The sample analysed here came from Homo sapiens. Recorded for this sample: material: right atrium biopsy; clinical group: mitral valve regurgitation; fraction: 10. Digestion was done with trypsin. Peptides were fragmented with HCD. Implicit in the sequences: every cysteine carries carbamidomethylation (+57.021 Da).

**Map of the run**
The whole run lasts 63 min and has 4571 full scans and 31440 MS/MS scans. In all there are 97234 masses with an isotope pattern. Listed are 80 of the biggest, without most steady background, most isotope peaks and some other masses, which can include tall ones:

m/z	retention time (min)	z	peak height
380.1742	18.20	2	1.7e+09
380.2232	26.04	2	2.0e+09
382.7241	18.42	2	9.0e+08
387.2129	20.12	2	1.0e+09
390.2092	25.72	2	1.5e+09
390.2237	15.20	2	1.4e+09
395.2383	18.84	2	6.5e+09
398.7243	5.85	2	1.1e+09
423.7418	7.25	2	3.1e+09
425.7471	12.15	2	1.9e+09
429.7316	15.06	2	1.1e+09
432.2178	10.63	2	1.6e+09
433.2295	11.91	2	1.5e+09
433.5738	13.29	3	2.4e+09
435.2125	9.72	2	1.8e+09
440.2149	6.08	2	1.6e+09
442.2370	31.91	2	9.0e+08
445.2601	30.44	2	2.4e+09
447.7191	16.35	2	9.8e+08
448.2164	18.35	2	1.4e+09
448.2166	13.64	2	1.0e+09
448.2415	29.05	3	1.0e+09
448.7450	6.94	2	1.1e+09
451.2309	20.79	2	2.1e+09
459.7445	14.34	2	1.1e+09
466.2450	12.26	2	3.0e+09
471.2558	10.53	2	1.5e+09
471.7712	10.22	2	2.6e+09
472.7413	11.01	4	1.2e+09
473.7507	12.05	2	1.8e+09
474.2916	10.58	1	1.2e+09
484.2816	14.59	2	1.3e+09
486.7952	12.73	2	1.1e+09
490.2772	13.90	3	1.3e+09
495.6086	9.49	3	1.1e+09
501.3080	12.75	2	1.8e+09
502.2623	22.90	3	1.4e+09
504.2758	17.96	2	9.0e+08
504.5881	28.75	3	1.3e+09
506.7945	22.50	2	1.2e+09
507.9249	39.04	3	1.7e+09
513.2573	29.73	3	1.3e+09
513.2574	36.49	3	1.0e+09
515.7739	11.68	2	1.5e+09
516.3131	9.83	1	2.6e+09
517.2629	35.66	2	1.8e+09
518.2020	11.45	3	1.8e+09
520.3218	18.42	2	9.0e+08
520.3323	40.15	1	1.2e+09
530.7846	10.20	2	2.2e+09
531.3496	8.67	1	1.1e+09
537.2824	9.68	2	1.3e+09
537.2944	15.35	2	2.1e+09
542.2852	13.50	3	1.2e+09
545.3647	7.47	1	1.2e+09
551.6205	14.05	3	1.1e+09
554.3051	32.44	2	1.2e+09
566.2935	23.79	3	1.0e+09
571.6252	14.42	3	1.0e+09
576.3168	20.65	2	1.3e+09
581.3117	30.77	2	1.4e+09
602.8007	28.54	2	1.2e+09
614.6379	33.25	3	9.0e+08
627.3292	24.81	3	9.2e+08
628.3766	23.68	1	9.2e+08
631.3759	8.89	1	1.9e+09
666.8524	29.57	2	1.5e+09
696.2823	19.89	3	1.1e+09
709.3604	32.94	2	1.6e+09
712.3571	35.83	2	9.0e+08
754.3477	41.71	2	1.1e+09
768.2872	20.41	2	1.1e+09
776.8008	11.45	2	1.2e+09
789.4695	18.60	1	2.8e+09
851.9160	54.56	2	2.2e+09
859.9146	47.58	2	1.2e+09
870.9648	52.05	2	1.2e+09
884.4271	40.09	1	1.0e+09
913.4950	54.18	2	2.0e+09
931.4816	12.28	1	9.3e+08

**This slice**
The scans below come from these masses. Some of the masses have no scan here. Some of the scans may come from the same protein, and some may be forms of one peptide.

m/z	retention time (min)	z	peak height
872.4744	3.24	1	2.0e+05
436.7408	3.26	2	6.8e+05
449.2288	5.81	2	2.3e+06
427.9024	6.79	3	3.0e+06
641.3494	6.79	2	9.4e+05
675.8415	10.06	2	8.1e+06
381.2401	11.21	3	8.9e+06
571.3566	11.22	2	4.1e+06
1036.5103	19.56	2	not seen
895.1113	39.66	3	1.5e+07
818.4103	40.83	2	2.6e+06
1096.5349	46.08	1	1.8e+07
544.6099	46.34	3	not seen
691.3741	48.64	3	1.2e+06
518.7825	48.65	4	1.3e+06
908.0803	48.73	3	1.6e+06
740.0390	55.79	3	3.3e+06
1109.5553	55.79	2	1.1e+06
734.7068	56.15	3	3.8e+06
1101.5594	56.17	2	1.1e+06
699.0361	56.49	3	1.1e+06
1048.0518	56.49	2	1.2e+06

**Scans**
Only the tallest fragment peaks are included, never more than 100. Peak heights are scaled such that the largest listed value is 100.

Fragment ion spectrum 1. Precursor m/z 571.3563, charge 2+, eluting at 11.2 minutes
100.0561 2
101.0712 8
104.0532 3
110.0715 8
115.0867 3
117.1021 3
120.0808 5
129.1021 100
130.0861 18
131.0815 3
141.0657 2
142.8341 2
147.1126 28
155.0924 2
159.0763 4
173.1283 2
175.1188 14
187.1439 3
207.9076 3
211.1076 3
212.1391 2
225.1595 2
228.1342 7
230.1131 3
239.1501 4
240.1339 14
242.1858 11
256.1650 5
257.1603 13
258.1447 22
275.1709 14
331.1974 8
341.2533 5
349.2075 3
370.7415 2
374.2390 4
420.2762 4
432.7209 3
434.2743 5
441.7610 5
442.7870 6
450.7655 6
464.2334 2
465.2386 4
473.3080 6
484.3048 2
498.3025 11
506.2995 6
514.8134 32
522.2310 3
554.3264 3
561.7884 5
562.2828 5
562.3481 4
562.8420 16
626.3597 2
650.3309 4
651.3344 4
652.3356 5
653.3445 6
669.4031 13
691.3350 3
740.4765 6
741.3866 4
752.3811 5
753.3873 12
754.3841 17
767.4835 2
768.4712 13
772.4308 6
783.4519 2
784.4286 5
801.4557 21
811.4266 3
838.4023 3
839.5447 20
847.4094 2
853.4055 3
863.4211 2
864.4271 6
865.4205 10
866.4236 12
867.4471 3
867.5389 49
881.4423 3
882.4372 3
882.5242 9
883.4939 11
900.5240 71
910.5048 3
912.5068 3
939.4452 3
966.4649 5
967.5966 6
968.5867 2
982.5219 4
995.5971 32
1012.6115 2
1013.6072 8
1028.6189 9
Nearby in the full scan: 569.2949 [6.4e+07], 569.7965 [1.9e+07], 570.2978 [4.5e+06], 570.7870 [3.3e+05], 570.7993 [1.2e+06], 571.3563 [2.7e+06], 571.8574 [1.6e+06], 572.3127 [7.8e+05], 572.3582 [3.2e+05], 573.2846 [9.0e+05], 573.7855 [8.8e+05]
Best hit: IKVGRDVVQK (prob. 99%)
Source protein: Myosin-11 (MYH11, P35749)
Peak assignments:
129.1021: y1-H2O
900.5240: y8
867.5389: b8
995.5971: b9
514.8134: y9++
147.1126: y1
258.1447: y2-NH3
801.4557: y7
839.5447: a8
130.0861: y1-NH3
562.8420: precursor-NH3++
275.1709: y2
257.1603: y2-H2O
669.4031: b6
768.4712: b7
883.4939: y8-NH3
242.1858: b2
498.3025: b9++
1028.6189: y9
101.0712: immonium Q
228.1342: int(VQ)
506.2995: y9-NH3++
473.3080: y4
967.5966: a9
450.7655: y8++
740.4765: a7
784.4286: y7-NH3
341.2533: b3
441.7610: y8-H2O++
434.2743: b8++
562.3481: precursor-H2O++
374.2390: y3
783.4519: y7-H2O
225.1595: b2-NH3

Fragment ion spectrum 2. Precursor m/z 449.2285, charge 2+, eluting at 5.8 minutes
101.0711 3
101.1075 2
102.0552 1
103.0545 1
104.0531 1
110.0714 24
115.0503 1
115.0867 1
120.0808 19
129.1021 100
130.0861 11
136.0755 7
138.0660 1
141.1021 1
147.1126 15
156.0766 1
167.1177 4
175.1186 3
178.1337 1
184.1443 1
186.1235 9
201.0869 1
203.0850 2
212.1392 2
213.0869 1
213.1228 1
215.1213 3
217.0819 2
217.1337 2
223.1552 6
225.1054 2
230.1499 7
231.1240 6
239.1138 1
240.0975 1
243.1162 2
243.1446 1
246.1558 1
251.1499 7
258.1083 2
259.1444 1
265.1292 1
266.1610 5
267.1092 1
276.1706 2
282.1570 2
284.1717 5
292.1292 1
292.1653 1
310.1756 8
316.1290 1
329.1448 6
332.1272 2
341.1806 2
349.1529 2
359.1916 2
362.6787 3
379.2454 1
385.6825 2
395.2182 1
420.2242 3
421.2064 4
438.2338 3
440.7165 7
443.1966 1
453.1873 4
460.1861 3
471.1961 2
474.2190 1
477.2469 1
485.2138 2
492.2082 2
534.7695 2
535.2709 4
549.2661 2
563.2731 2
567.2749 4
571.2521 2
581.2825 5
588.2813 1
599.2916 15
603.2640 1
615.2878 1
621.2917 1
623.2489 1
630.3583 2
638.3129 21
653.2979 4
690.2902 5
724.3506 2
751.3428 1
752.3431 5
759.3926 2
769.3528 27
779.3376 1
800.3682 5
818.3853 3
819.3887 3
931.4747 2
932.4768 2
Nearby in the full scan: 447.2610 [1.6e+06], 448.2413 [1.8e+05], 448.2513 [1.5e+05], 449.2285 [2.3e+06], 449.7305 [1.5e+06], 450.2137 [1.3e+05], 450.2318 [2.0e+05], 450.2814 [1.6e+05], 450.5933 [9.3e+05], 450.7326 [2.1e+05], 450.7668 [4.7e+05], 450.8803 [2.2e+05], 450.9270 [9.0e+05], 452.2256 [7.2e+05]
Best hit: KMAEQYK (prob. 99%)
Source protein: Myosin-11 (MYH11, P35749)
Peak assignments:
129.1021: y1-H2O
769.3528: y6
638.3129: y5
147.1126: y1
130.0861: y1-NH3
310.1756: y2
440.7165: precursor-NH3++
136.0755: immonium Y
329.1448: int(AEQ)
421.2064: y3-NH3
567.2749: y4
438.2338: y3
420.2242: y3-H2O
101.0711: immonium Q
460.1861: int(MAEQ)
101.1075: a1
571.2521: b5-NH3
332.1272: int(MAE)
549.2661: y4-H2O
243.1162: b2-NH3
492.2082: int(AEQY)
292.1653: y2-H2O
102.0552: immonium E
751.3428: b6
104.0531: immonium M
621.2917: y5-NH3
588.2813: b5
443.1966: b4-NH3

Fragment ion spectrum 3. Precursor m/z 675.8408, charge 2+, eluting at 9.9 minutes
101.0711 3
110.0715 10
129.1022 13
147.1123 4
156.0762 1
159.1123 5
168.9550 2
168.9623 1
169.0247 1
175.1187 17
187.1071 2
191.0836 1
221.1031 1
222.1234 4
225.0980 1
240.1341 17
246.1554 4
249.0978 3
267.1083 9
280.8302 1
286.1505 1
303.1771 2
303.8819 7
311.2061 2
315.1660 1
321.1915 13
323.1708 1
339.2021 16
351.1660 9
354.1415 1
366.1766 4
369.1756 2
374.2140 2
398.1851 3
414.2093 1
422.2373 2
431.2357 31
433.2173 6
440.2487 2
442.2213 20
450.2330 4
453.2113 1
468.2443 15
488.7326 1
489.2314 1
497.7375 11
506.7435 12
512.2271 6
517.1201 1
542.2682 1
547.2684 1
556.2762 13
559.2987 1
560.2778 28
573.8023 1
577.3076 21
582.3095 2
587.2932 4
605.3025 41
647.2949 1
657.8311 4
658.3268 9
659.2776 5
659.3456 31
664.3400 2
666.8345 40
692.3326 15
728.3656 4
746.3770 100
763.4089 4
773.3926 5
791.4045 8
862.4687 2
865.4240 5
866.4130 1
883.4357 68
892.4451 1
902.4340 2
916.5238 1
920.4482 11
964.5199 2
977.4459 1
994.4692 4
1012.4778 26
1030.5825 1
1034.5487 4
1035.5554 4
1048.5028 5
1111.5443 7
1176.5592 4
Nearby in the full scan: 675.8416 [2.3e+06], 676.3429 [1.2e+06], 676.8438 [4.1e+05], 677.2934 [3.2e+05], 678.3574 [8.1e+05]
Best hit: (-17.03)-QKVEHSVEGAQR (prob. 99%)
Source protein: Junctophilin-2 (JPH2, Q9BR39)
Peak assignments:
746.3770: y7
883.4357: y8
605.3025: b5
666.8345: precursor-H2O++
431.2357: y4
659.3456: y6
560.2778: y5
1012.4778: y9
577.3076: a5
442.2213: y8++
175.1187: y1
240.1341: b2
339.2021: b3
692.3326: b6
468.2443: b4
321.1915: b3-H2O
556.2762: y10++
506.7435: y9++
920.4482: b8
497.7375: y9-H2O++
110.0715: immonium H
267.1083: int(EH)
791.4045: b7
1111.5443: y10
433.2173: y8-H2O++
773.3926: b7-H2O
1048.5028: b10
159.1123: int(SV-CO)
865.4240: y8-H2O
222.1234: b2-H2O
728.3656: y7-H2O
366.1766: int(VEH)
763.4089: a7
1176.5592: b11
994.4692: y9-H2O
587.2932: b5-H2O
450.2330: b4-H2O
101.0711: immonium Q
249.0978: int(EH-H2O)
311.2061: a3
902.4340: b8-H2O
664.3400: a6
303.1771: y2
187.1071: int(SV)
374.2140: y3
440.2487: a4
286.1505: y2-NH3
489.2314: b9++
354.1415: int(EHS)
225.0980: int(HS)
866.4130: y8-NH3
542.2682: y5-H2O
414.2093: y4-NH3
892.4451: a8
547.2684: y10-H2O++
453.2113: int(VEHS)

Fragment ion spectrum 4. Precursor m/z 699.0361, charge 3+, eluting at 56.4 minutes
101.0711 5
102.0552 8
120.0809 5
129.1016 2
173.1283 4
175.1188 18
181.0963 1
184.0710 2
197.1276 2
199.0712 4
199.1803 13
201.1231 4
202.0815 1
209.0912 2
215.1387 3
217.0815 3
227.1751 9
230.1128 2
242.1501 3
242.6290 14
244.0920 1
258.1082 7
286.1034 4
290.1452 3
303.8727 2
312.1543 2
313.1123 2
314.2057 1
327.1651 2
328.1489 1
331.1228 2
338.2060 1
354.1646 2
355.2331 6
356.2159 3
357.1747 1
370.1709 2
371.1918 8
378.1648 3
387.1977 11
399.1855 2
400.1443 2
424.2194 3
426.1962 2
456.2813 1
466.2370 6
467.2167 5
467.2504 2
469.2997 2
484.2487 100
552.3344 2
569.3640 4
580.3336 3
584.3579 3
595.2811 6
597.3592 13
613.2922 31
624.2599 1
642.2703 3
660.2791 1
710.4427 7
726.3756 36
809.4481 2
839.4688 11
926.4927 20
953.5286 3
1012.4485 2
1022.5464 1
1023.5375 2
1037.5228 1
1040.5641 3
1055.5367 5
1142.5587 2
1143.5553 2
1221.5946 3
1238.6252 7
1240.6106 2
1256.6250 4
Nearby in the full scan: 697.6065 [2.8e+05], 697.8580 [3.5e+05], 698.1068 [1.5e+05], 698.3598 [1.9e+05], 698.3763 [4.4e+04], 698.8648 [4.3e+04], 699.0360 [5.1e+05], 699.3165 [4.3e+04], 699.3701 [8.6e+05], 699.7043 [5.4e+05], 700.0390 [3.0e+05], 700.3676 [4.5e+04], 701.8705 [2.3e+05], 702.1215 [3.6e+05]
Best hit: LLQEILENSESLLEPPDR (prob. 99%)
Source protein: Junctophilin-2 (JPH2, Q9BR39)
Peak assignments:
484.2487: y4
726.3756: y6
613.2922: y5
926.4927: y8
175.1188: y1
242.6290: y4++
199.1803: a2
597.3592: b5
387.1977: y3
227.1751: b2
371.1918: int(LQE)
102.0552: immonium E
258.1082: int(QE)
710.4427: b6
1238.6252: b11-H2O
466.2370: y4-H2O
355.2331: b3
595.2811: y5-H2O
1055.5367: y9
101.0711: immonium Q
569.3640: a5
201.1231: int(SL)
1256.6250: b11
173.1283: int(SL-CO)
199.0712: int(SE-H2O)
953.5286: b8
356.2159: int(EIL)
1040.5641: b9
217.0815: int(SE)
290.1452: y2
242.1501: int(LQ)
580.3336: b5-NH3
467.2504: b4-NH3
1143.5553: y10 iso1
370.1709: y3-NH3
1023.5375: b9-NH3
313.1123: int(ENS-H2O)
1142.5587: y10
184.0710: int(NS-H2O)
230.1128: int(QE-CO)
331.1228: int(ENS)
314.2057: int(SLL)
357.1747: int(LEN)
244.0920: int(EN)
338.2060: b3-NH3
202.0815: int(NS)
1022.5464: b9-H2O
1037.5228: y9-H2O

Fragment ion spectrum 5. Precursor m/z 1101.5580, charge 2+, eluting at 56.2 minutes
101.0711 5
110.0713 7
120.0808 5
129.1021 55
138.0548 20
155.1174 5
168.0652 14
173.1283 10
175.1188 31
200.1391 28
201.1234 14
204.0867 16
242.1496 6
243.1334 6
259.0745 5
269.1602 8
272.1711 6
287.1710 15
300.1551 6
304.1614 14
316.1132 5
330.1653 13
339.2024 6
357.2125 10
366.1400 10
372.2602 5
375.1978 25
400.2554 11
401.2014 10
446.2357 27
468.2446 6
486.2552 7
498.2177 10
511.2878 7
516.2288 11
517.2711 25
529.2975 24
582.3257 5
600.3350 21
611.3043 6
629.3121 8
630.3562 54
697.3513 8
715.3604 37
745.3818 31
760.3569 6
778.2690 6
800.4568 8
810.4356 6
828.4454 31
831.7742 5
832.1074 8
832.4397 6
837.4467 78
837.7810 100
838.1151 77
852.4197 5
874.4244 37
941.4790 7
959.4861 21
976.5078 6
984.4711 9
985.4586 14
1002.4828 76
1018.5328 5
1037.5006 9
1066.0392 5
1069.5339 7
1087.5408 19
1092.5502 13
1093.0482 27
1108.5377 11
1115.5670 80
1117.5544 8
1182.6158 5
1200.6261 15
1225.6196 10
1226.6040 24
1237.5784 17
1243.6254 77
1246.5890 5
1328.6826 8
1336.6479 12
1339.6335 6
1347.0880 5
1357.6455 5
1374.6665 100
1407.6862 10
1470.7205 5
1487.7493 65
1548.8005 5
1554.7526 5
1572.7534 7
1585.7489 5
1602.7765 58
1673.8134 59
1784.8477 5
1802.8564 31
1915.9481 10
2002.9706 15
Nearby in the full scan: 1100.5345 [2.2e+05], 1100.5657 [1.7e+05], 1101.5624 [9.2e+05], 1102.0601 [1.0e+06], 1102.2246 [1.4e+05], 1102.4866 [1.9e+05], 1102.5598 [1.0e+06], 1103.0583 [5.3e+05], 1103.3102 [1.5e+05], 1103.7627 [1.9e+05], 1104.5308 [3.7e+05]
Best hit: AKSLEADLMQLQEDLAAAER (prob. 99%)
Source protein: Myosin-11 (MYH11, P35749)
Peak assignments:
1374.6665: y12
1115.5670: y10
1243.6254: y11
1002.4828: y9
1487.7493: y13
1673.8134: y15
1602.7765: y14
630.3562: y6
715.3604: b7
874.4244: y8
1802.8564: y16
175.1188: y1
828.4454: b8
745.3818: y7
200.1391: b2
446.2357: y4
1093.0482: precursor-NH3++
517.2711: y5
375.1978: y3
529.2975: b5
1226.6040: y11-NH3
600.3350: b6
959.4861: b9
1087.5408: b10
2002.9706: y18
287.1710: b3
1200.6261: b11
304.1614: y2
201.1234: int(SL)
985.4586: y9-NH3
1092.5502: precursor-H2O++
330.1653: int(SLE)
400.2554: b4
173.1283: int(SL-CO)
401.2014: int(SLEA)
1225.6196: y11-H2O
1915.9481: y17
984.4711: y9-H2O
269.1602: b3-H2O
697.3513: b7-H2O
1328.6826: b12
1572.7534: b14
941.4790: b9-H2O
511.2878: b5-H2O
1069.5339: b10-H2O
243.1334: int(LE)
300.1551: int(ADL)
242.1496: int(QL)
810.4356: b8-H2O
1182.6158: b11-H2O
1585.7489: y14-NH3
1470.7205: y13-NH3
316.1132: int(EAD)
101.0711: immonium Q
1066.0392: y19++
1357.6455: y12-NH3
1554.7526: b14-H2O
372.2602: a4
1784.8477: y16-H2O
582.3257: b6-H2O

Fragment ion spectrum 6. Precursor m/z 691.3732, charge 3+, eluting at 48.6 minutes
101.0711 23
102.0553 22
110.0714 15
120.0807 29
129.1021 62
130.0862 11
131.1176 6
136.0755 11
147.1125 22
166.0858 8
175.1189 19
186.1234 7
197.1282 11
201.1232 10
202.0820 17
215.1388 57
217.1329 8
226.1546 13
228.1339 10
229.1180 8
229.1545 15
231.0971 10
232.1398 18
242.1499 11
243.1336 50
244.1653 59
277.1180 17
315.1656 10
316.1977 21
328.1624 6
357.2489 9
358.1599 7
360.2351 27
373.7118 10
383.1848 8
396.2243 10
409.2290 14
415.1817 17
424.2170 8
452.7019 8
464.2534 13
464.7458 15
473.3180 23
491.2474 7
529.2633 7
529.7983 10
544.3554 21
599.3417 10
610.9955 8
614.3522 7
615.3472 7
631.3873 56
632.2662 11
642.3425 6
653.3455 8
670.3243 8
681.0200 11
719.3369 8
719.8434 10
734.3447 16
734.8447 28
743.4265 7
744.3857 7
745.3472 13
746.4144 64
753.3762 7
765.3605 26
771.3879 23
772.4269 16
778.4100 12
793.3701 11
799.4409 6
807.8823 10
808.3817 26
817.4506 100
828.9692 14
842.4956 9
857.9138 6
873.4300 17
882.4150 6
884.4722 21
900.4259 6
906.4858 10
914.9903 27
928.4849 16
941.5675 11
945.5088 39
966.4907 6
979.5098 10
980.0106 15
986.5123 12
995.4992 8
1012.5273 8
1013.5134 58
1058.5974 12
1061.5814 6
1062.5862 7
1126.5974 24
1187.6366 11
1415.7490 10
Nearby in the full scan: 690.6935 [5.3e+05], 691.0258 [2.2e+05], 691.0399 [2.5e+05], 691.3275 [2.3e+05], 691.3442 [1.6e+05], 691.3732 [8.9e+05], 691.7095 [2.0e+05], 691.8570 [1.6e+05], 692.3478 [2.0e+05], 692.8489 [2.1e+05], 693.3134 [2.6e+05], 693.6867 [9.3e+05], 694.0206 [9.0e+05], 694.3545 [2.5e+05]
Best hit: LEGDLKDLELQADSAIKGR isolated at M+1 (prob. 99%)
Source protein: Myosin-11 (MYH11, P35749)
Peak assignments:
817.4506: y8
746.4144: y7
1013.5134: b9
215.1388: a2
631.3873: y6
243.1336: b2
945.5088: y9
914.9903: y17++
360.2351: y3
1126.5974: b10
473.3180: y4
101.0711: immonium Q
771.3879: b7
102.0553: immonium E
316.1977: y6++
544.3554: y5
884.4722: b8
175.1189: y1
232.1398: y2
415.1817: b4
928.4849: y9-NH3
772.4269: y14++
464.7458: y9-NH3++
980.0106: y18++ iso1
409.2290: y8++
828.9692: y15++
464.2534: y9-H2O++
1058.5974: y10
1187.6366: y11
242.1499: int(LQ)
979.5098: y18++
373.7118: y7++
1415.7490: y13
201.1232: int(DL-CO)
906.4858: y17-NH3++
529.7983: y10++
995.4992: b9-H2O
229.1180: int(DL)
653.3455: y18+++
753.3762: b7-H2O
358.1599: int(DLE)
186.1234: int(KG)
799.4409: y8-H2O

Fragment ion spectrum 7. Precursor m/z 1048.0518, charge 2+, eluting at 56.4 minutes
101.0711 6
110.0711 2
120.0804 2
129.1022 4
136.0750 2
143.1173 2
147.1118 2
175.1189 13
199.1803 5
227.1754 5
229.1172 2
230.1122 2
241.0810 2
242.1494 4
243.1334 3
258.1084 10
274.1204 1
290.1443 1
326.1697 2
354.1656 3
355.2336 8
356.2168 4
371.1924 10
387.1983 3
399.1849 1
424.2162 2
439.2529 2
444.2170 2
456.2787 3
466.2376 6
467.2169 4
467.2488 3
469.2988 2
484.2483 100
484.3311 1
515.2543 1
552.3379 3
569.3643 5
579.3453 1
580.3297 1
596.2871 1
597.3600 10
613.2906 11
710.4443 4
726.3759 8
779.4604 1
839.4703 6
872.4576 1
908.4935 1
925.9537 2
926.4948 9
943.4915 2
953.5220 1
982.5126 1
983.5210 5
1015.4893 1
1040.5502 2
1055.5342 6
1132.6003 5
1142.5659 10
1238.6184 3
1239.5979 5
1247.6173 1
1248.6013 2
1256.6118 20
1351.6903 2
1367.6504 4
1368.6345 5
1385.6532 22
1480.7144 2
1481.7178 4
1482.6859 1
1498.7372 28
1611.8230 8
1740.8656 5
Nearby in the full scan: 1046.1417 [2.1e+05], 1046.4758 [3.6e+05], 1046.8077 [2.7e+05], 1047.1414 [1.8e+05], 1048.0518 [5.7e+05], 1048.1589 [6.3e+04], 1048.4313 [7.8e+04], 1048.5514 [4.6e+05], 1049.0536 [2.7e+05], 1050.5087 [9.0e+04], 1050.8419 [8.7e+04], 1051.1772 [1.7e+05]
Same neutral mass as scan 4, at another charge and at about the same time. The peaks in common include that scan's y2, y3, y4, y5, y6, y8, y9 and y10.
Best hit: LLQEILENSESLLEPPDR (prob. 99%)
Source protein: Junctophilin-2 (JPH2, Q9BR39)
Peak assignments:
484.2483: y4
1498.7372: y13
1385.6532: y12
175.1189: y1
613.2906: y5
597.3600: b5
1142.5659: y10
258.1084: int(QE)
371.1924: int(LQE)
926.4948: y8
355.2336: b3
726.3759: y6
1055.5342: y9
101.0711: immonium Q
466.2376: y4-H2O
1239.5979: b11-NH3
569.3643: a5
1368.6345: y12-NH3
227.1754: b2
199.1803: a2
1740.8656: y15
242.1494: int(LQ)
710.4443: b6
1367.6504: y12-H2O
356.2168: int(EIL)
1481.7178: y13-NH3
467.2488: b4-NH3
387.1983: y3
1238.6184: b11-H2O
243.1334: int(EI)
925.9537: y16-H2O++
1480.7144: y13-H2O
230.1122: int(QE-CO)
953.5220: b8
580.3297: b5-NH3
579.3453: b5-H2O
290.1443: y2

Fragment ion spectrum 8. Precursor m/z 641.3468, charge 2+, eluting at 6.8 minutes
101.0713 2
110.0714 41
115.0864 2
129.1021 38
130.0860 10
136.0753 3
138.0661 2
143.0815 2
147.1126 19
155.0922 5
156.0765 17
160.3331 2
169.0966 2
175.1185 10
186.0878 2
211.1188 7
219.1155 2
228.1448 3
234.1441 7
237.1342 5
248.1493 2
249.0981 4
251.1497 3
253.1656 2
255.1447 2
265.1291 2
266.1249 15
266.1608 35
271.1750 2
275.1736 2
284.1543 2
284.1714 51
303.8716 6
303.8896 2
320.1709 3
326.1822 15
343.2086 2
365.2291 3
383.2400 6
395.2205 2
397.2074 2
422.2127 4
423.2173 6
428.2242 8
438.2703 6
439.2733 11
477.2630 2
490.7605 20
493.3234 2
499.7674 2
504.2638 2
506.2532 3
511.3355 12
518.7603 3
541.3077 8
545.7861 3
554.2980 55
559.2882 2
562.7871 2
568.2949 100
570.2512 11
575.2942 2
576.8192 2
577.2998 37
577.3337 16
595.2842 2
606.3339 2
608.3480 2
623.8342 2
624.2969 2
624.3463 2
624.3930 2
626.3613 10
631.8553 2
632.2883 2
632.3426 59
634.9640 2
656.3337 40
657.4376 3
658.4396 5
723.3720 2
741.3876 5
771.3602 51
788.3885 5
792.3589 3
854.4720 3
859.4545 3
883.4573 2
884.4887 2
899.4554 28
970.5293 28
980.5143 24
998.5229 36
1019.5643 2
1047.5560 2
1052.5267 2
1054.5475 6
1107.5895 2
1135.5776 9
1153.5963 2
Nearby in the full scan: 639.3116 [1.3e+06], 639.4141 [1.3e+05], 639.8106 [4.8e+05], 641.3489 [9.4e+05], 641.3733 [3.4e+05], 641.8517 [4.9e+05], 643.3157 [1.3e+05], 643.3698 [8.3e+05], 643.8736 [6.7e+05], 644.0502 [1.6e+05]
Best hit: ARAELN(+0.98)DKVHK (prob. 99%)
Source protein: Myosin-11 (MYH11, P35749)
Peak assignments:
568.2949: b10++
632.3426: precursor-H2O++
771.3602: b7
284.1714: y2
110.0714: immonium H
656.3337: b6
129.1021: y1-H2O
998.5229: b9
266.1608: y2-H2O
899.4554: b8
970.5293: a9
980.5143: b9-H2O
490.7605: b9-H2O++
147.1126: y1
511.3355: y4
130.0860: y1-NH3
626.3613: y5
1135.5776: b10
428.2242: b4
541.3077: b5
211.1188: b2-NH3
383.2400: y3
1054.5475: y9
237.1342: int(VH)
741.3876: y6
228.1448: b2
365.2291: y3-H2O
854.4720: y7
608.3480: y5-H2O
499.7674: b9++
559.2882: b10-H2O++
1107.5895: a10
723.3720: y6-H2O
493.3234: y4-H2O

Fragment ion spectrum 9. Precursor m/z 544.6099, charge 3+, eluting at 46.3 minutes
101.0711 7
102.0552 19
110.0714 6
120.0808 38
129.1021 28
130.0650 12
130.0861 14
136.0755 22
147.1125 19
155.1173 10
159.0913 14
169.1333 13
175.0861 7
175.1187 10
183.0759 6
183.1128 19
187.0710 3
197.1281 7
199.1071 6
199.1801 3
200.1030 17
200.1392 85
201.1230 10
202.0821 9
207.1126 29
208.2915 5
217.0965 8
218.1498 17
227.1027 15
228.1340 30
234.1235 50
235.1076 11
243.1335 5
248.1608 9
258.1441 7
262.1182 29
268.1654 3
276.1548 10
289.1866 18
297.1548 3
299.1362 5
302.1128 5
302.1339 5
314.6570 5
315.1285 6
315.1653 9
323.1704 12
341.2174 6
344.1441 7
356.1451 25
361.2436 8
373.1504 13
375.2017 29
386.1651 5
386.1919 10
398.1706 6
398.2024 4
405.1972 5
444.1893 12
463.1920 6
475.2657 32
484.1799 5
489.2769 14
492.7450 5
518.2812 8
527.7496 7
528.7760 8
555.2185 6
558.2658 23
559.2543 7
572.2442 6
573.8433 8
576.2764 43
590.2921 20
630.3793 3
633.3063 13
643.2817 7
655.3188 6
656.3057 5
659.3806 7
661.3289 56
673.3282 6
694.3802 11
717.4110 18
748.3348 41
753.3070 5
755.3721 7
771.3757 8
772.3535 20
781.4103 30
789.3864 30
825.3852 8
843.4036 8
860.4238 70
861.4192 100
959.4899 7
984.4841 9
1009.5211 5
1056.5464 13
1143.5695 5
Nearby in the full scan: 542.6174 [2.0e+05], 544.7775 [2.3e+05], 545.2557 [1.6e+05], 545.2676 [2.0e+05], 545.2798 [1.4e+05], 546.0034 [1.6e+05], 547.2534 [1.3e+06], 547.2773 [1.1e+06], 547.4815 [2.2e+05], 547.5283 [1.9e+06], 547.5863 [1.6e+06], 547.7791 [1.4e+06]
Best hit: NFINSPVAQADWAAK (prob. 99%)
Source protein: Myosin-11 (MYH11, P35749)
Peak assignments:
200.1392: y2-H2O
860.4238: y8
661.3289: y6
234.1235: a2
576.2764: b5
120.0808: immonium F
475.2657: y4
789.3864: y7
228.1340: int(IN)
262.1182: b2
375.2017: b3
129.1021: y1-H2O
558.2658: b5-H2O
590.2921: y5
772.3535: y7-NH3
147.1125: y1
289.1866: y3
200.1030: int(AQ)
218.1498: y2
159.0913: immonium W
130.0861: y1-NH3
373.1504: int(ADW)
169.1333: int(PV-CO)
1056.5464: y10
444.1893: int(ADWA)
201.1230: y2-NH3
386.1919: y7-H2O++
202.0821: int(NS)
315.1653: int(INS)
771.3757: y7-H2O
528.7760: y10++
843.4036: y8-NH3
197.1281: int(PV)
101.0711: immonium Q
959.4899: y9
755.3721: b7-NH3
559.2543: b5-NH3
315.1285: int(QAD)
655.3188: b6-H2O
673.3282: b6
656.3057: b6-NH3
386.1651: int(AQAD)
302.1128: int(DW)
299.1362: int(NSP)
1143.5695: y11
398.2024: int(NSPV)
297.1548: int(INS-H2O)
187.0710: int(AD)
268.1654: int(PVA)
Looks chimeric with: SFYPEEVSSM(+15.99)VLTK [z=3] - b2 235.1076, y2 248.1608, y3 361.2436, b3 398.1706, y6 694.3802, b6 753.3070, y7 781.4103, y9 1009.5211

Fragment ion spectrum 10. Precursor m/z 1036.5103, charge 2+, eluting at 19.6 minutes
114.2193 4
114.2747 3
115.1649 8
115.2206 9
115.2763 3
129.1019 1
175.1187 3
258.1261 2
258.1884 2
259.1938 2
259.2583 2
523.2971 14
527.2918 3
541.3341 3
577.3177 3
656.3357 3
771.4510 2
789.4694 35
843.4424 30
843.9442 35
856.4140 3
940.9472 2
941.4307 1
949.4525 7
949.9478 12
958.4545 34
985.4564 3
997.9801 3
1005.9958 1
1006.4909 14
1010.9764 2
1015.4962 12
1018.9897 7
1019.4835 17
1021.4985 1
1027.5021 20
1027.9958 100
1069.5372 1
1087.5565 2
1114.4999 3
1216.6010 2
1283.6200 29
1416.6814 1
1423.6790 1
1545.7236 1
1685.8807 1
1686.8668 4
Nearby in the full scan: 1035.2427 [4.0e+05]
Best hit: RQLEEAEEESQRINANR (prob. 90%)
Source protein: Myosin-11 (MYH11, P35749)
Peak assignments:
1027.9958: precursor-NH3++
958.4545: y16++
1027.5021: precursor-H2O++
949.9478: y16-NH3++
949.4525: b16++
175.1187: y1
985.4564: b8
1114.4999: b9
856.4140: b7
656.3357: b5
527.2918: b4
1087.5565: y9
1216.6010: y10
940.9472: b16-NH3++
1545.7236: y13
1416.6814: y12

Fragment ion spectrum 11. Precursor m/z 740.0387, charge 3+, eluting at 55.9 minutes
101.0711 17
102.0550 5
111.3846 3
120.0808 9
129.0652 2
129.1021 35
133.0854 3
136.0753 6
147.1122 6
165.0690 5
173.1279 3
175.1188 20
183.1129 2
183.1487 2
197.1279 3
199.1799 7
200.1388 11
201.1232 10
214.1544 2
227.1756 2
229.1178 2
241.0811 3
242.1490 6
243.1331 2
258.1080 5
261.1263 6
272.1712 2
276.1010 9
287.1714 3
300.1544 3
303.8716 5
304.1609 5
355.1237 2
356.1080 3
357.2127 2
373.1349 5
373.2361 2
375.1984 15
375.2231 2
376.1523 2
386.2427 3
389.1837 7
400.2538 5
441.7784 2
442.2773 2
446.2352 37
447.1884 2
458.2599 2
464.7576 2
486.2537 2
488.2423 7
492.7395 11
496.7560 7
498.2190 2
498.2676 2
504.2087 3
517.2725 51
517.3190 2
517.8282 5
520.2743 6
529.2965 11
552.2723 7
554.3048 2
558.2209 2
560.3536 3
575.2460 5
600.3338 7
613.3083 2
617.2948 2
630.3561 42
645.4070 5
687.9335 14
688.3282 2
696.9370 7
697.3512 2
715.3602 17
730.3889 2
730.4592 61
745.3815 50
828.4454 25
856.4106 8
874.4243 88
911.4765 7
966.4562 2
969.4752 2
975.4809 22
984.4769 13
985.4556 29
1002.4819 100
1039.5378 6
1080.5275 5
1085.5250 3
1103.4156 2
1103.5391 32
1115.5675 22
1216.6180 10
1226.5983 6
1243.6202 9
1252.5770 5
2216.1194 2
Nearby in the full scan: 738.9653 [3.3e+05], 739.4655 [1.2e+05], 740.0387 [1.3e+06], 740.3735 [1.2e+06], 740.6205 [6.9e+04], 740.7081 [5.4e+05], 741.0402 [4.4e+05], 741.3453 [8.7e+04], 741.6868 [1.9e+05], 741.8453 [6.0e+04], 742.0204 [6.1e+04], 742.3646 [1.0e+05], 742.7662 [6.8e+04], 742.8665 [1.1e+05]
Relative to scan 5, this peptide measures about 15.99 Da heavier. Shared peaks include that scan's y4, y5, y6, y7, y8, y9, y10 and y11. Shifted by that mass: that scan's b9 to 975.4809, b10 to 1103.5391, b11 to 1216.6180.
Best hit: AKSLEADLM(+15.99)QLQEDLAAAER (prob. 99%)
Source protein: Myosin-11 (MYH11, P35749)
Peak assignments:
1002.4819: y9
874.4243: y8
517.2725: y5
745.3815: y7
630.3561: y6
446.2352: y4
1103.5391: b10
985.4556: y9-NH3
828.4454: b8
1115.5675: y10
975.4809: b9
175.1188: y1
715.3602: b7
101.0711: immonium Q
375.1984: y3
984.4769: y9-H2O
200.1388: b2
529.2965: b5
492.7395: y9-H2O++
201.1232: int(SL)
1216.6180: b11
276.1010: int(M(+15.99)Q)
1243.6202: y11
856.4106: y8-H2O
488.2423: b9++
600.3338: b6
911.4765: b9-CH4SO
552.2723: b10++
389.1837: int(LM(+15.99)Q)
1039.5378: b10-CH4SO
1226.5983: y11-NH3
242.1490: int(QL)
261.1263: int(LM(+15.99))
258.1080: int(QE)
373.1349: int(QED)
400.2538: b4
304.1609: y2
102.0550: immonium E
300.1544: int(ADL)
1085.5250: b10-H2O
173.1279: int(SL-CO)
287.1714: b3
504.2087: int(DLM(+15.99)Q)
229.1178: int(DL)
613.3083: y11-H2O++
447.1884: int(ADLM(+15.99))
376.1523: int(DLM(+15.99))
355.1237: int(QED-H2O)
697.3512: b7-H2O
214.1544: int(QL-CO)
243.1331: int(LE)
183.1129: b2-NH3
458.2599: int(KSLE)

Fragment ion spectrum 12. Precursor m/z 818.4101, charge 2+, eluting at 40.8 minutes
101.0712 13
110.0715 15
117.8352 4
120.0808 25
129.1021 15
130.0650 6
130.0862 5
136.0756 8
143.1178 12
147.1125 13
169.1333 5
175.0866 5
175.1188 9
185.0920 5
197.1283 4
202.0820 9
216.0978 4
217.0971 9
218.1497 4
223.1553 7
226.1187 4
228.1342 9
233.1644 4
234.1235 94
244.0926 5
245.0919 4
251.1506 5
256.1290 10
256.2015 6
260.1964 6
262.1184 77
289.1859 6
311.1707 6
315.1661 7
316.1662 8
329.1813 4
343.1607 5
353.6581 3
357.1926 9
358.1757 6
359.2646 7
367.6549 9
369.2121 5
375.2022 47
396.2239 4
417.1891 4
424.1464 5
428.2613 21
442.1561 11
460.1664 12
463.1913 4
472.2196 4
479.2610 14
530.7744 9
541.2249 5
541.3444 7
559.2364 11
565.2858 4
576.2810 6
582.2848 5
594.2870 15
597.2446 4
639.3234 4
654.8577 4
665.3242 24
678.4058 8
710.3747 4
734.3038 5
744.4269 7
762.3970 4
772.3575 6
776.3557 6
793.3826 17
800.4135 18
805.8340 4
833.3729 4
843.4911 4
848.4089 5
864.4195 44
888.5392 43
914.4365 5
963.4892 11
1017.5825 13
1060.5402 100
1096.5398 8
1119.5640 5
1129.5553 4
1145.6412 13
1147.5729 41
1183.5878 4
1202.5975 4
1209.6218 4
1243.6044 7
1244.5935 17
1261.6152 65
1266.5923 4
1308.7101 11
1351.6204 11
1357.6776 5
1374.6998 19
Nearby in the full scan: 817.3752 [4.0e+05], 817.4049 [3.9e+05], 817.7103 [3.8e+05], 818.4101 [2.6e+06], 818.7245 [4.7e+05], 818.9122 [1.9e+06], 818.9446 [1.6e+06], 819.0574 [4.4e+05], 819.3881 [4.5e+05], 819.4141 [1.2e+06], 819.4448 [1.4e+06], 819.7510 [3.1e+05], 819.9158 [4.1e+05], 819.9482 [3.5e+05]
Against scan 9, the neutral mass is about 4.00 Da heavier. The peaks in common include that scan's b2, b3, b5, y1, y2 and y3. Shifted by that mass: that scan's y4 to 479.2610, y5 to 594.2870, y6 to 665.3242, y7 to 793.3826, y8 to 864.4195.
Best hit: NFINSPVAQADW(+3.99)AAK (prob. 90%)
Source protein: Myosin-11 (MYH11, P35749)
Peak assignments:
1060.5402: y10
234.1235: a2
262.1184: b2
1261.6152: y12
375.2022: b3
864.4195: y8
1147.5729: y11
120.0808: immonium F
665.3242: y6
1374.6998: y13
793.3826: y7
1244.5935: y12-NH3
594.2870: y5
129.1021: y1-H2O
479.2610: y4
147.1125: y1
101.0712: immonium Q
963.4892: y9
530.7744: y10++
228.1342: int(IN)
357.1926: b3-H2O
202.0820: int(NS)
315.1661: int(INS)
1243.6044: y12-H2O
576.2810: b5
776.3557: y7-NH3
358.1757: b3-NH3
289.1859: y3
130.0862: y1-NH3
582.2848: int(PVAQAD)
1357.6776: y13-NH3
185.0920: int(SP)
169.1333: int(PV-CO)
1129.5553: y11-H2O
565.2858: y11-H2O++
197.1283: int(PV)
396.2239: int(PVAQ)
245.0919: b2-NH3
472.2196: b4-NH3
218.1497: y2

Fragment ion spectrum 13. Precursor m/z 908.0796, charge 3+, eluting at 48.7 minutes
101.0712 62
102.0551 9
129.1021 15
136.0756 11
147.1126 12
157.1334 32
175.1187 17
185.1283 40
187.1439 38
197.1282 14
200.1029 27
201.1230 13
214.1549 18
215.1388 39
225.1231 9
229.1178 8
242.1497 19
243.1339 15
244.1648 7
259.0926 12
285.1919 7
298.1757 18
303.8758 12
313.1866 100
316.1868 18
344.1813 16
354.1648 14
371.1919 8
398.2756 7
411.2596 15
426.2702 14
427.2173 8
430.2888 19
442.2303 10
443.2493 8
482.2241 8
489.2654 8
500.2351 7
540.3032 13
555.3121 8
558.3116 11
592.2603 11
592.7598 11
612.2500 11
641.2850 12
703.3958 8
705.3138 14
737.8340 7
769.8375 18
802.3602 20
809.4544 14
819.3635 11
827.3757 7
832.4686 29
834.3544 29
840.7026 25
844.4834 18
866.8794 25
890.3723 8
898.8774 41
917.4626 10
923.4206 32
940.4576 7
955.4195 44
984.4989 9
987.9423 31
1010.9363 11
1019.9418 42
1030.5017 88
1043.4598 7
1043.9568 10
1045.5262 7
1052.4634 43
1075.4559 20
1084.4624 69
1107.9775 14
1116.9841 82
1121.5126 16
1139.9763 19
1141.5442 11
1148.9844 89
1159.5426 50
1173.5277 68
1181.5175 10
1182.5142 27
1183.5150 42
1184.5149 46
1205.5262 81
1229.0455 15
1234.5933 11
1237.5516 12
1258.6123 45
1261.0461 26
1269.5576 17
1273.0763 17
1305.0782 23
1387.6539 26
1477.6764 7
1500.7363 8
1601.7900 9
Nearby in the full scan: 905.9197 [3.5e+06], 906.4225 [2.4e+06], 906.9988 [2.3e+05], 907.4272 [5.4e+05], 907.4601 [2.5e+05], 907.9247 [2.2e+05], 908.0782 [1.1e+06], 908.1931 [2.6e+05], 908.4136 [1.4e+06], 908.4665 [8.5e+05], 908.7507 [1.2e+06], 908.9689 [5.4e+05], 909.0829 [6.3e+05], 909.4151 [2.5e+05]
Best hit: IAQLEEELEEEQGNM(+15.99)EAMSDRVR (prob. 50%); IAQLEEELEEEQGNMEAM(+15.99)SDRVR (prob. 50%)
The site of the modification is ambiguous.
Source protein: Myosin-11 (MYH11, P35749)
Peak assignments, taking the likeliest candidate:
313.1866: b3
1148.9844: y19++
1116.9841: y19-CH4SO++
1205.5262: y20++
1084.4624: y18++
1173.5277: y20-CH4SO++
101.0712: immonium Q
955.4195: y16++
1052.4634: y18-CH4SO++
1019.9418: y17++
898.8774: y15++
185.1283: b2
157.1334: a2
923.4206: y16-CH4SO++
987.9423: y17-CH4SO++
834.3544: y14++
1261.0461: y21-NH3++
866.8794: y15-CH4SO++
1305.0782: y22++
1075.4559: y18-H2O++
802.3602: y14-CH4SO++
1139.9763: y19-H2O++
430.2888: y3
769.8375: y13++
1269.5576: y21++
175.1187: y1
1273.0763: y22-CH4SO++
705.3138: y12++
426.2702: b4
641.2850: y11++
1237.5516: y21-CH4SO++
1010.9363: y17-H2O++
442.2303: int(AQLE)
102.0551: immonium E
890.3723: y15-NH3++
371.1919: int(QLE)
555.3121: b5
737.8340: y13-CH4SO++
500.2351: int(QLEE)
398.2756: a4
285.1919: a3

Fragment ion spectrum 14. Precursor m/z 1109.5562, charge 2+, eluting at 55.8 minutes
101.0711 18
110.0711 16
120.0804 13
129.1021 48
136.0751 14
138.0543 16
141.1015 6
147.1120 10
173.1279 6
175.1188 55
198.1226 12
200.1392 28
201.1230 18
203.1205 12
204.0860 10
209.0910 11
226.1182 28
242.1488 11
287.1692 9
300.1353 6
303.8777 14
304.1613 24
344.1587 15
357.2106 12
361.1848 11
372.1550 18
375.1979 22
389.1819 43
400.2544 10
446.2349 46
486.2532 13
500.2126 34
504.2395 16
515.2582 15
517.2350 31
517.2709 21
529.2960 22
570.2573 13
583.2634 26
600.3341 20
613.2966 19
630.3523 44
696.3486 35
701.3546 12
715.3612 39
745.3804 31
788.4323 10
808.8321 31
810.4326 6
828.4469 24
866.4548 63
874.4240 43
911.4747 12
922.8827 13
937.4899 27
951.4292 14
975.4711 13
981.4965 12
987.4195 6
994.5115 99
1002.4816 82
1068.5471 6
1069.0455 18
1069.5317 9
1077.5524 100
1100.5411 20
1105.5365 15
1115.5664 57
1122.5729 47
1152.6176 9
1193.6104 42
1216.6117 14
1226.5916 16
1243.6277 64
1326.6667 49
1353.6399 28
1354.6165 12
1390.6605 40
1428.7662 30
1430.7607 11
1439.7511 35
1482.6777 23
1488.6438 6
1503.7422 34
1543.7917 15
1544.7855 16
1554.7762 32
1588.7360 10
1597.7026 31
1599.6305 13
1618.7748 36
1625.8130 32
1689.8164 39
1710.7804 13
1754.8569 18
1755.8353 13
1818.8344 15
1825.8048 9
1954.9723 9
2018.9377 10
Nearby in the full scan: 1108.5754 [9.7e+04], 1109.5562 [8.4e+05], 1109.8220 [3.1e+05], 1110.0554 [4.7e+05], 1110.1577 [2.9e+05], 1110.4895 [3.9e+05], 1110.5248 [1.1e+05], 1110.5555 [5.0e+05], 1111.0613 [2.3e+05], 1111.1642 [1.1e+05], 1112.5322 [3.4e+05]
Same neutral mass as scan 11, at another charge and at about the same time. Shared peaks include scan 11's y4, y5, y6, y7, y8, y9, y10 and y11.
Best hit: AKSLEADLM(+15.99)QLQEDLAAAER (prob. 99%)
Source protein: Myosin-11 (MYH11, P35749)
Peak assignments:
1077.5524: precursor-CH4SO++
1002.4816: y9
1243.6277: y11
1115.5664: y10
175.1188: y1
1326.6667: b12-H2O
446.2349: y4
630.3523: y6
389.1819: int(LM(+15.99)Q)
874.4240: y8
1390.6605: y12
715.3612: b7
1689.8164: y15
1618.7748: y14
1439.7511: y13-CH4SO
1503.7422: y13
1554.7762: y14-CH4SO
1625.8130: y15-CH4SO
745.3804: y7
200.1392: b2
828.4469: b8
304.1613: y2
375.1979: y3
529.2960: b5
517.2709: y5
600.3341: b6
1100.5411: precursor-H2O++
1754.8569: b16-H2O
101.0711: immonium Q
201.1230: int(SL)
1226.5916: y11-NH3
1818.8344: y16
1216.6117: b11
1755.8353: b16-NH3
975.4711: b9
911.4747: b9-CH4SO
242.1488: int(QL)
1588.7360: b14
400.2544: b4
1152.6176: b11-CH4SO
287.1692: b3
1954.9723: y18-CH4SO
173.1279: int(SL-CO)
810.4326: b8-H2O

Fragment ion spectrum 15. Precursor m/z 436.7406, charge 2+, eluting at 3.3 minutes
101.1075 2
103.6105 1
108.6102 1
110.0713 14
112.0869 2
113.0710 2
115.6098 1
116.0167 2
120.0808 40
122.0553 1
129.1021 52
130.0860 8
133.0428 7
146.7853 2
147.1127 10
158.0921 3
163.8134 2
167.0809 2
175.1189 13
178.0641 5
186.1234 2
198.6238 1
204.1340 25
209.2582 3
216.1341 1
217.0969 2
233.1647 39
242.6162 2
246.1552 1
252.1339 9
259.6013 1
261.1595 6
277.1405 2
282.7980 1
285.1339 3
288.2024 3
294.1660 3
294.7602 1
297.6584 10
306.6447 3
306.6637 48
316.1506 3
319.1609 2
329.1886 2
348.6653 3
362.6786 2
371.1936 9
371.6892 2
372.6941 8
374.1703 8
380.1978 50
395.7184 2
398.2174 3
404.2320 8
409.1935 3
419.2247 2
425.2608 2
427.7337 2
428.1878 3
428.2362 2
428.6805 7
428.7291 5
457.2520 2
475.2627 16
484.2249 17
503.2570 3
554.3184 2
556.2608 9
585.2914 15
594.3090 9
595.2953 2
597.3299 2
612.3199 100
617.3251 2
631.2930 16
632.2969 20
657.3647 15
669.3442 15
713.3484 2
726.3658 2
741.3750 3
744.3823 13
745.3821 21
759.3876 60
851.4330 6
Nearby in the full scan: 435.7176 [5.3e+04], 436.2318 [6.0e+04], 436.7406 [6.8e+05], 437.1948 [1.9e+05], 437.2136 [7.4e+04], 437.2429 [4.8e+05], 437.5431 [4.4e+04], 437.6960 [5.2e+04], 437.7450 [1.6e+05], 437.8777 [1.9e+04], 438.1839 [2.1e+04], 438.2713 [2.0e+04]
Best hit: IFHRDGK (prob. 99%)
Source protein: Phosphatidylinositol 3-kinase regulatory subunit alpha (PIK3R1, P27986)
Peak assignments:
612.3199: y5
759.3876: y6
129.1021: y1-H2O
380.1978: y6++
306.6637: y5++
120.0808: immonium F
233.1647: a2
204.1340: y2
475.2627: y4
669.3442: b5
110.0713: immonium H
297.6584: y5-H2O++
147.1127: y1
371.1936: y6-H2O++
556.2608: int(FHRD)
594.3090: y5-H2O
130.0860: y1-NH3
261.1595: b2
398.2174: b3
409.1935: int(HRD)
741.3750: y6-H2O
285.1339: int(FH)
294.1660: int(HR)
319.1609: y3
595.2953: y5-NH3
554.3184: b4
726.3658: b6
101.1075: immonium K
112.0869: immonium R-NH3
428.2362: precursor-H2O++ iso1
457.2520: y4-H2O
186.1234: y2-H2O
427.7337: precursor-H2O++

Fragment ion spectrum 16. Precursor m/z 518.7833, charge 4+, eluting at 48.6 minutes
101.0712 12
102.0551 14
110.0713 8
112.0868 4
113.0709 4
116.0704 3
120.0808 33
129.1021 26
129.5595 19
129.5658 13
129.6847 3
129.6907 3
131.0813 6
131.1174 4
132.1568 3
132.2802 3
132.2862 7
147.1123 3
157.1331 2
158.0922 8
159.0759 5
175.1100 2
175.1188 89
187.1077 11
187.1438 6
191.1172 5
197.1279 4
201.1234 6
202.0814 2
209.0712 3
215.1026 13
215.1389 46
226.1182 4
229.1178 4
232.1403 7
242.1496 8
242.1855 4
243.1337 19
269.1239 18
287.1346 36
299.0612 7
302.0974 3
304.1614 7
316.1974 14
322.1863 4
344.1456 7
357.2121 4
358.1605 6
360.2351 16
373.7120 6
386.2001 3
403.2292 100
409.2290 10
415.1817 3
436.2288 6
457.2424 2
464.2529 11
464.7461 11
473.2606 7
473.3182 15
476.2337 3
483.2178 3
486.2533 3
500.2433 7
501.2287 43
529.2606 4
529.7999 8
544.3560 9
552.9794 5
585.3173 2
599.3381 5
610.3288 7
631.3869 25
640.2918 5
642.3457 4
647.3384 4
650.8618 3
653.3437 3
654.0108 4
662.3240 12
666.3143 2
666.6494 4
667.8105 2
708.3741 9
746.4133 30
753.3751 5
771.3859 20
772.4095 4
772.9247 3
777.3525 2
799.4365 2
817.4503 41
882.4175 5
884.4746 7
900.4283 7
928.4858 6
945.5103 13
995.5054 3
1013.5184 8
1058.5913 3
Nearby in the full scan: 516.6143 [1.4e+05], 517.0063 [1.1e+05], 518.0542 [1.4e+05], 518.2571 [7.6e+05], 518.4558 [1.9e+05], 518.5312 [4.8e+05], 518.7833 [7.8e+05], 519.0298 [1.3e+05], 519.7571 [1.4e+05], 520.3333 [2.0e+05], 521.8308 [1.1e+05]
Best hit: LEGDLKDLELQADSAIKGR isolated at M+1 (prob. 99%)
Source protein: Myosin-11 (MYH11, P35749)
Peak assignments:
175.1188: y1
215.1389: a2
817.4503: y8
746.4133: y7
631.3869: y6
771.3859: b7
243.1337: b2
360.2351: y3
473.3182: y4
316.1974: y6++
102.0551: immonium E
945.5103: y9
101.0712: immonium Q
464.7461: y9-NH3++
464.2529: y9-H2O++
409.2290: y8++
544.3560: y5
708.3741: y13++
529.7999: y10++
242.1496: int(LQ)
1013.5184: b9
158.0922: y1-NH3
610.3288: y17+++
884.4746: b8
232.1403: y2
473.2606: y9++
928.4858: y9-NH3
373.7120: y7++
131.0813: int(SA-CO)
201.1234: int(DL-CO)
358.1605: int(DLE)
159.0759: int(SA)
552.9794: y15+++
753.3751: b7-H2O
112.0868: immonium R-NH3
642.3457: y12-NH3++
229.1178: int(DL)
242.1855: int(LK)
357.2121: int(DLK)
415.1817: b4
995.5054: b9-H2O
386.2001: b7++
650.8618: y12++
653.3437: y18+++
302.0974: int(EGD)
1058.5913: y10
486.2533: int(KDLE)
799.4365: y8-H2O
585.3173: y11-H2O++

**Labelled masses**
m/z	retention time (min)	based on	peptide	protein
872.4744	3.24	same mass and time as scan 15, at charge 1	IFHRDGK	PIK3R1
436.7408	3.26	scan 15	IFHRDGK	PIK3R1
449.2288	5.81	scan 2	KMAEQYK	MYH11
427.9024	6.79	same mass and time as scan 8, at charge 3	ARAELN(+0.98)DKVHK	MYH11
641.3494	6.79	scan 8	ARAELN(+0.98)DKVHK	MYH11
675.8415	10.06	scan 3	(-17.03)-QKVEHSVEGAQR	JPH2
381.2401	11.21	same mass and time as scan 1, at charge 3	IKVGRDVVQK	MYH11
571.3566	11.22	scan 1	IKVGRDVVQK	MYH11
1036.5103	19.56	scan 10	RQLEEAEEESQRINANR	MYH11
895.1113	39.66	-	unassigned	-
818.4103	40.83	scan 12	NFINSPVAQADW(+3.99)AAK	MYH11
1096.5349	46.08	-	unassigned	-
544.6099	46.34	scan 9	NFINSPVAQADWAAK	MYH11
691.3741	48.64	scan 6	LEGDLKDLELQADSAIKGR isolated at M+1	MYH11
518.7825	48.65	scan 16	LEGDLKDLELQADSAIKGR isolated at M+1	MYH11
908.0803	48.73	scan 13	IAQLEEELEEEQGNM(+15.99)EAMSDRVR (site uncertain)	MYH11
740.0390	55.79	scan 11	AKSLEADLM(+15.99)QLQEDLAAAER	MYH11
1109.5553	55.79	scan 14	AKSLEADLM(+15.99)QLQEDLAAAER	MYH11
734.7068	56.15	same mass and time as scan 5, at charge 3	AKSLEADLMQLQEDLAAAER	MYH11
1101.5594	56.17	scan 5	AKSLEADLMQLQEDLAAAER	MYH11
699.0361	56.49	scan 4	LLQEILENSESLLEPPDR	JPH2
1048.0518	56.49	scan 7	LLQEILENSESLLEPPDR	JPH2

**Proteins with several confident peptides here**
- Scans 1, 2, 5, 6, 8, 9, 10, 11, 12, 13, 14 and 16: 8 peptides of Myosin-11 (MYH11, P35749). These scans cover residues 19-33, 401-410, 1274-1284, 1622-1640, 1682-1701, 1738-1760, 1863-1869 and 1884-1900 of its 1972 residues.
- Scans 3, 4 and 7: 2 peptides of Junctophilin-2 (JPH2, Q9BR39). These scans cover residues 364-375 and 438-455 of its 696 residues.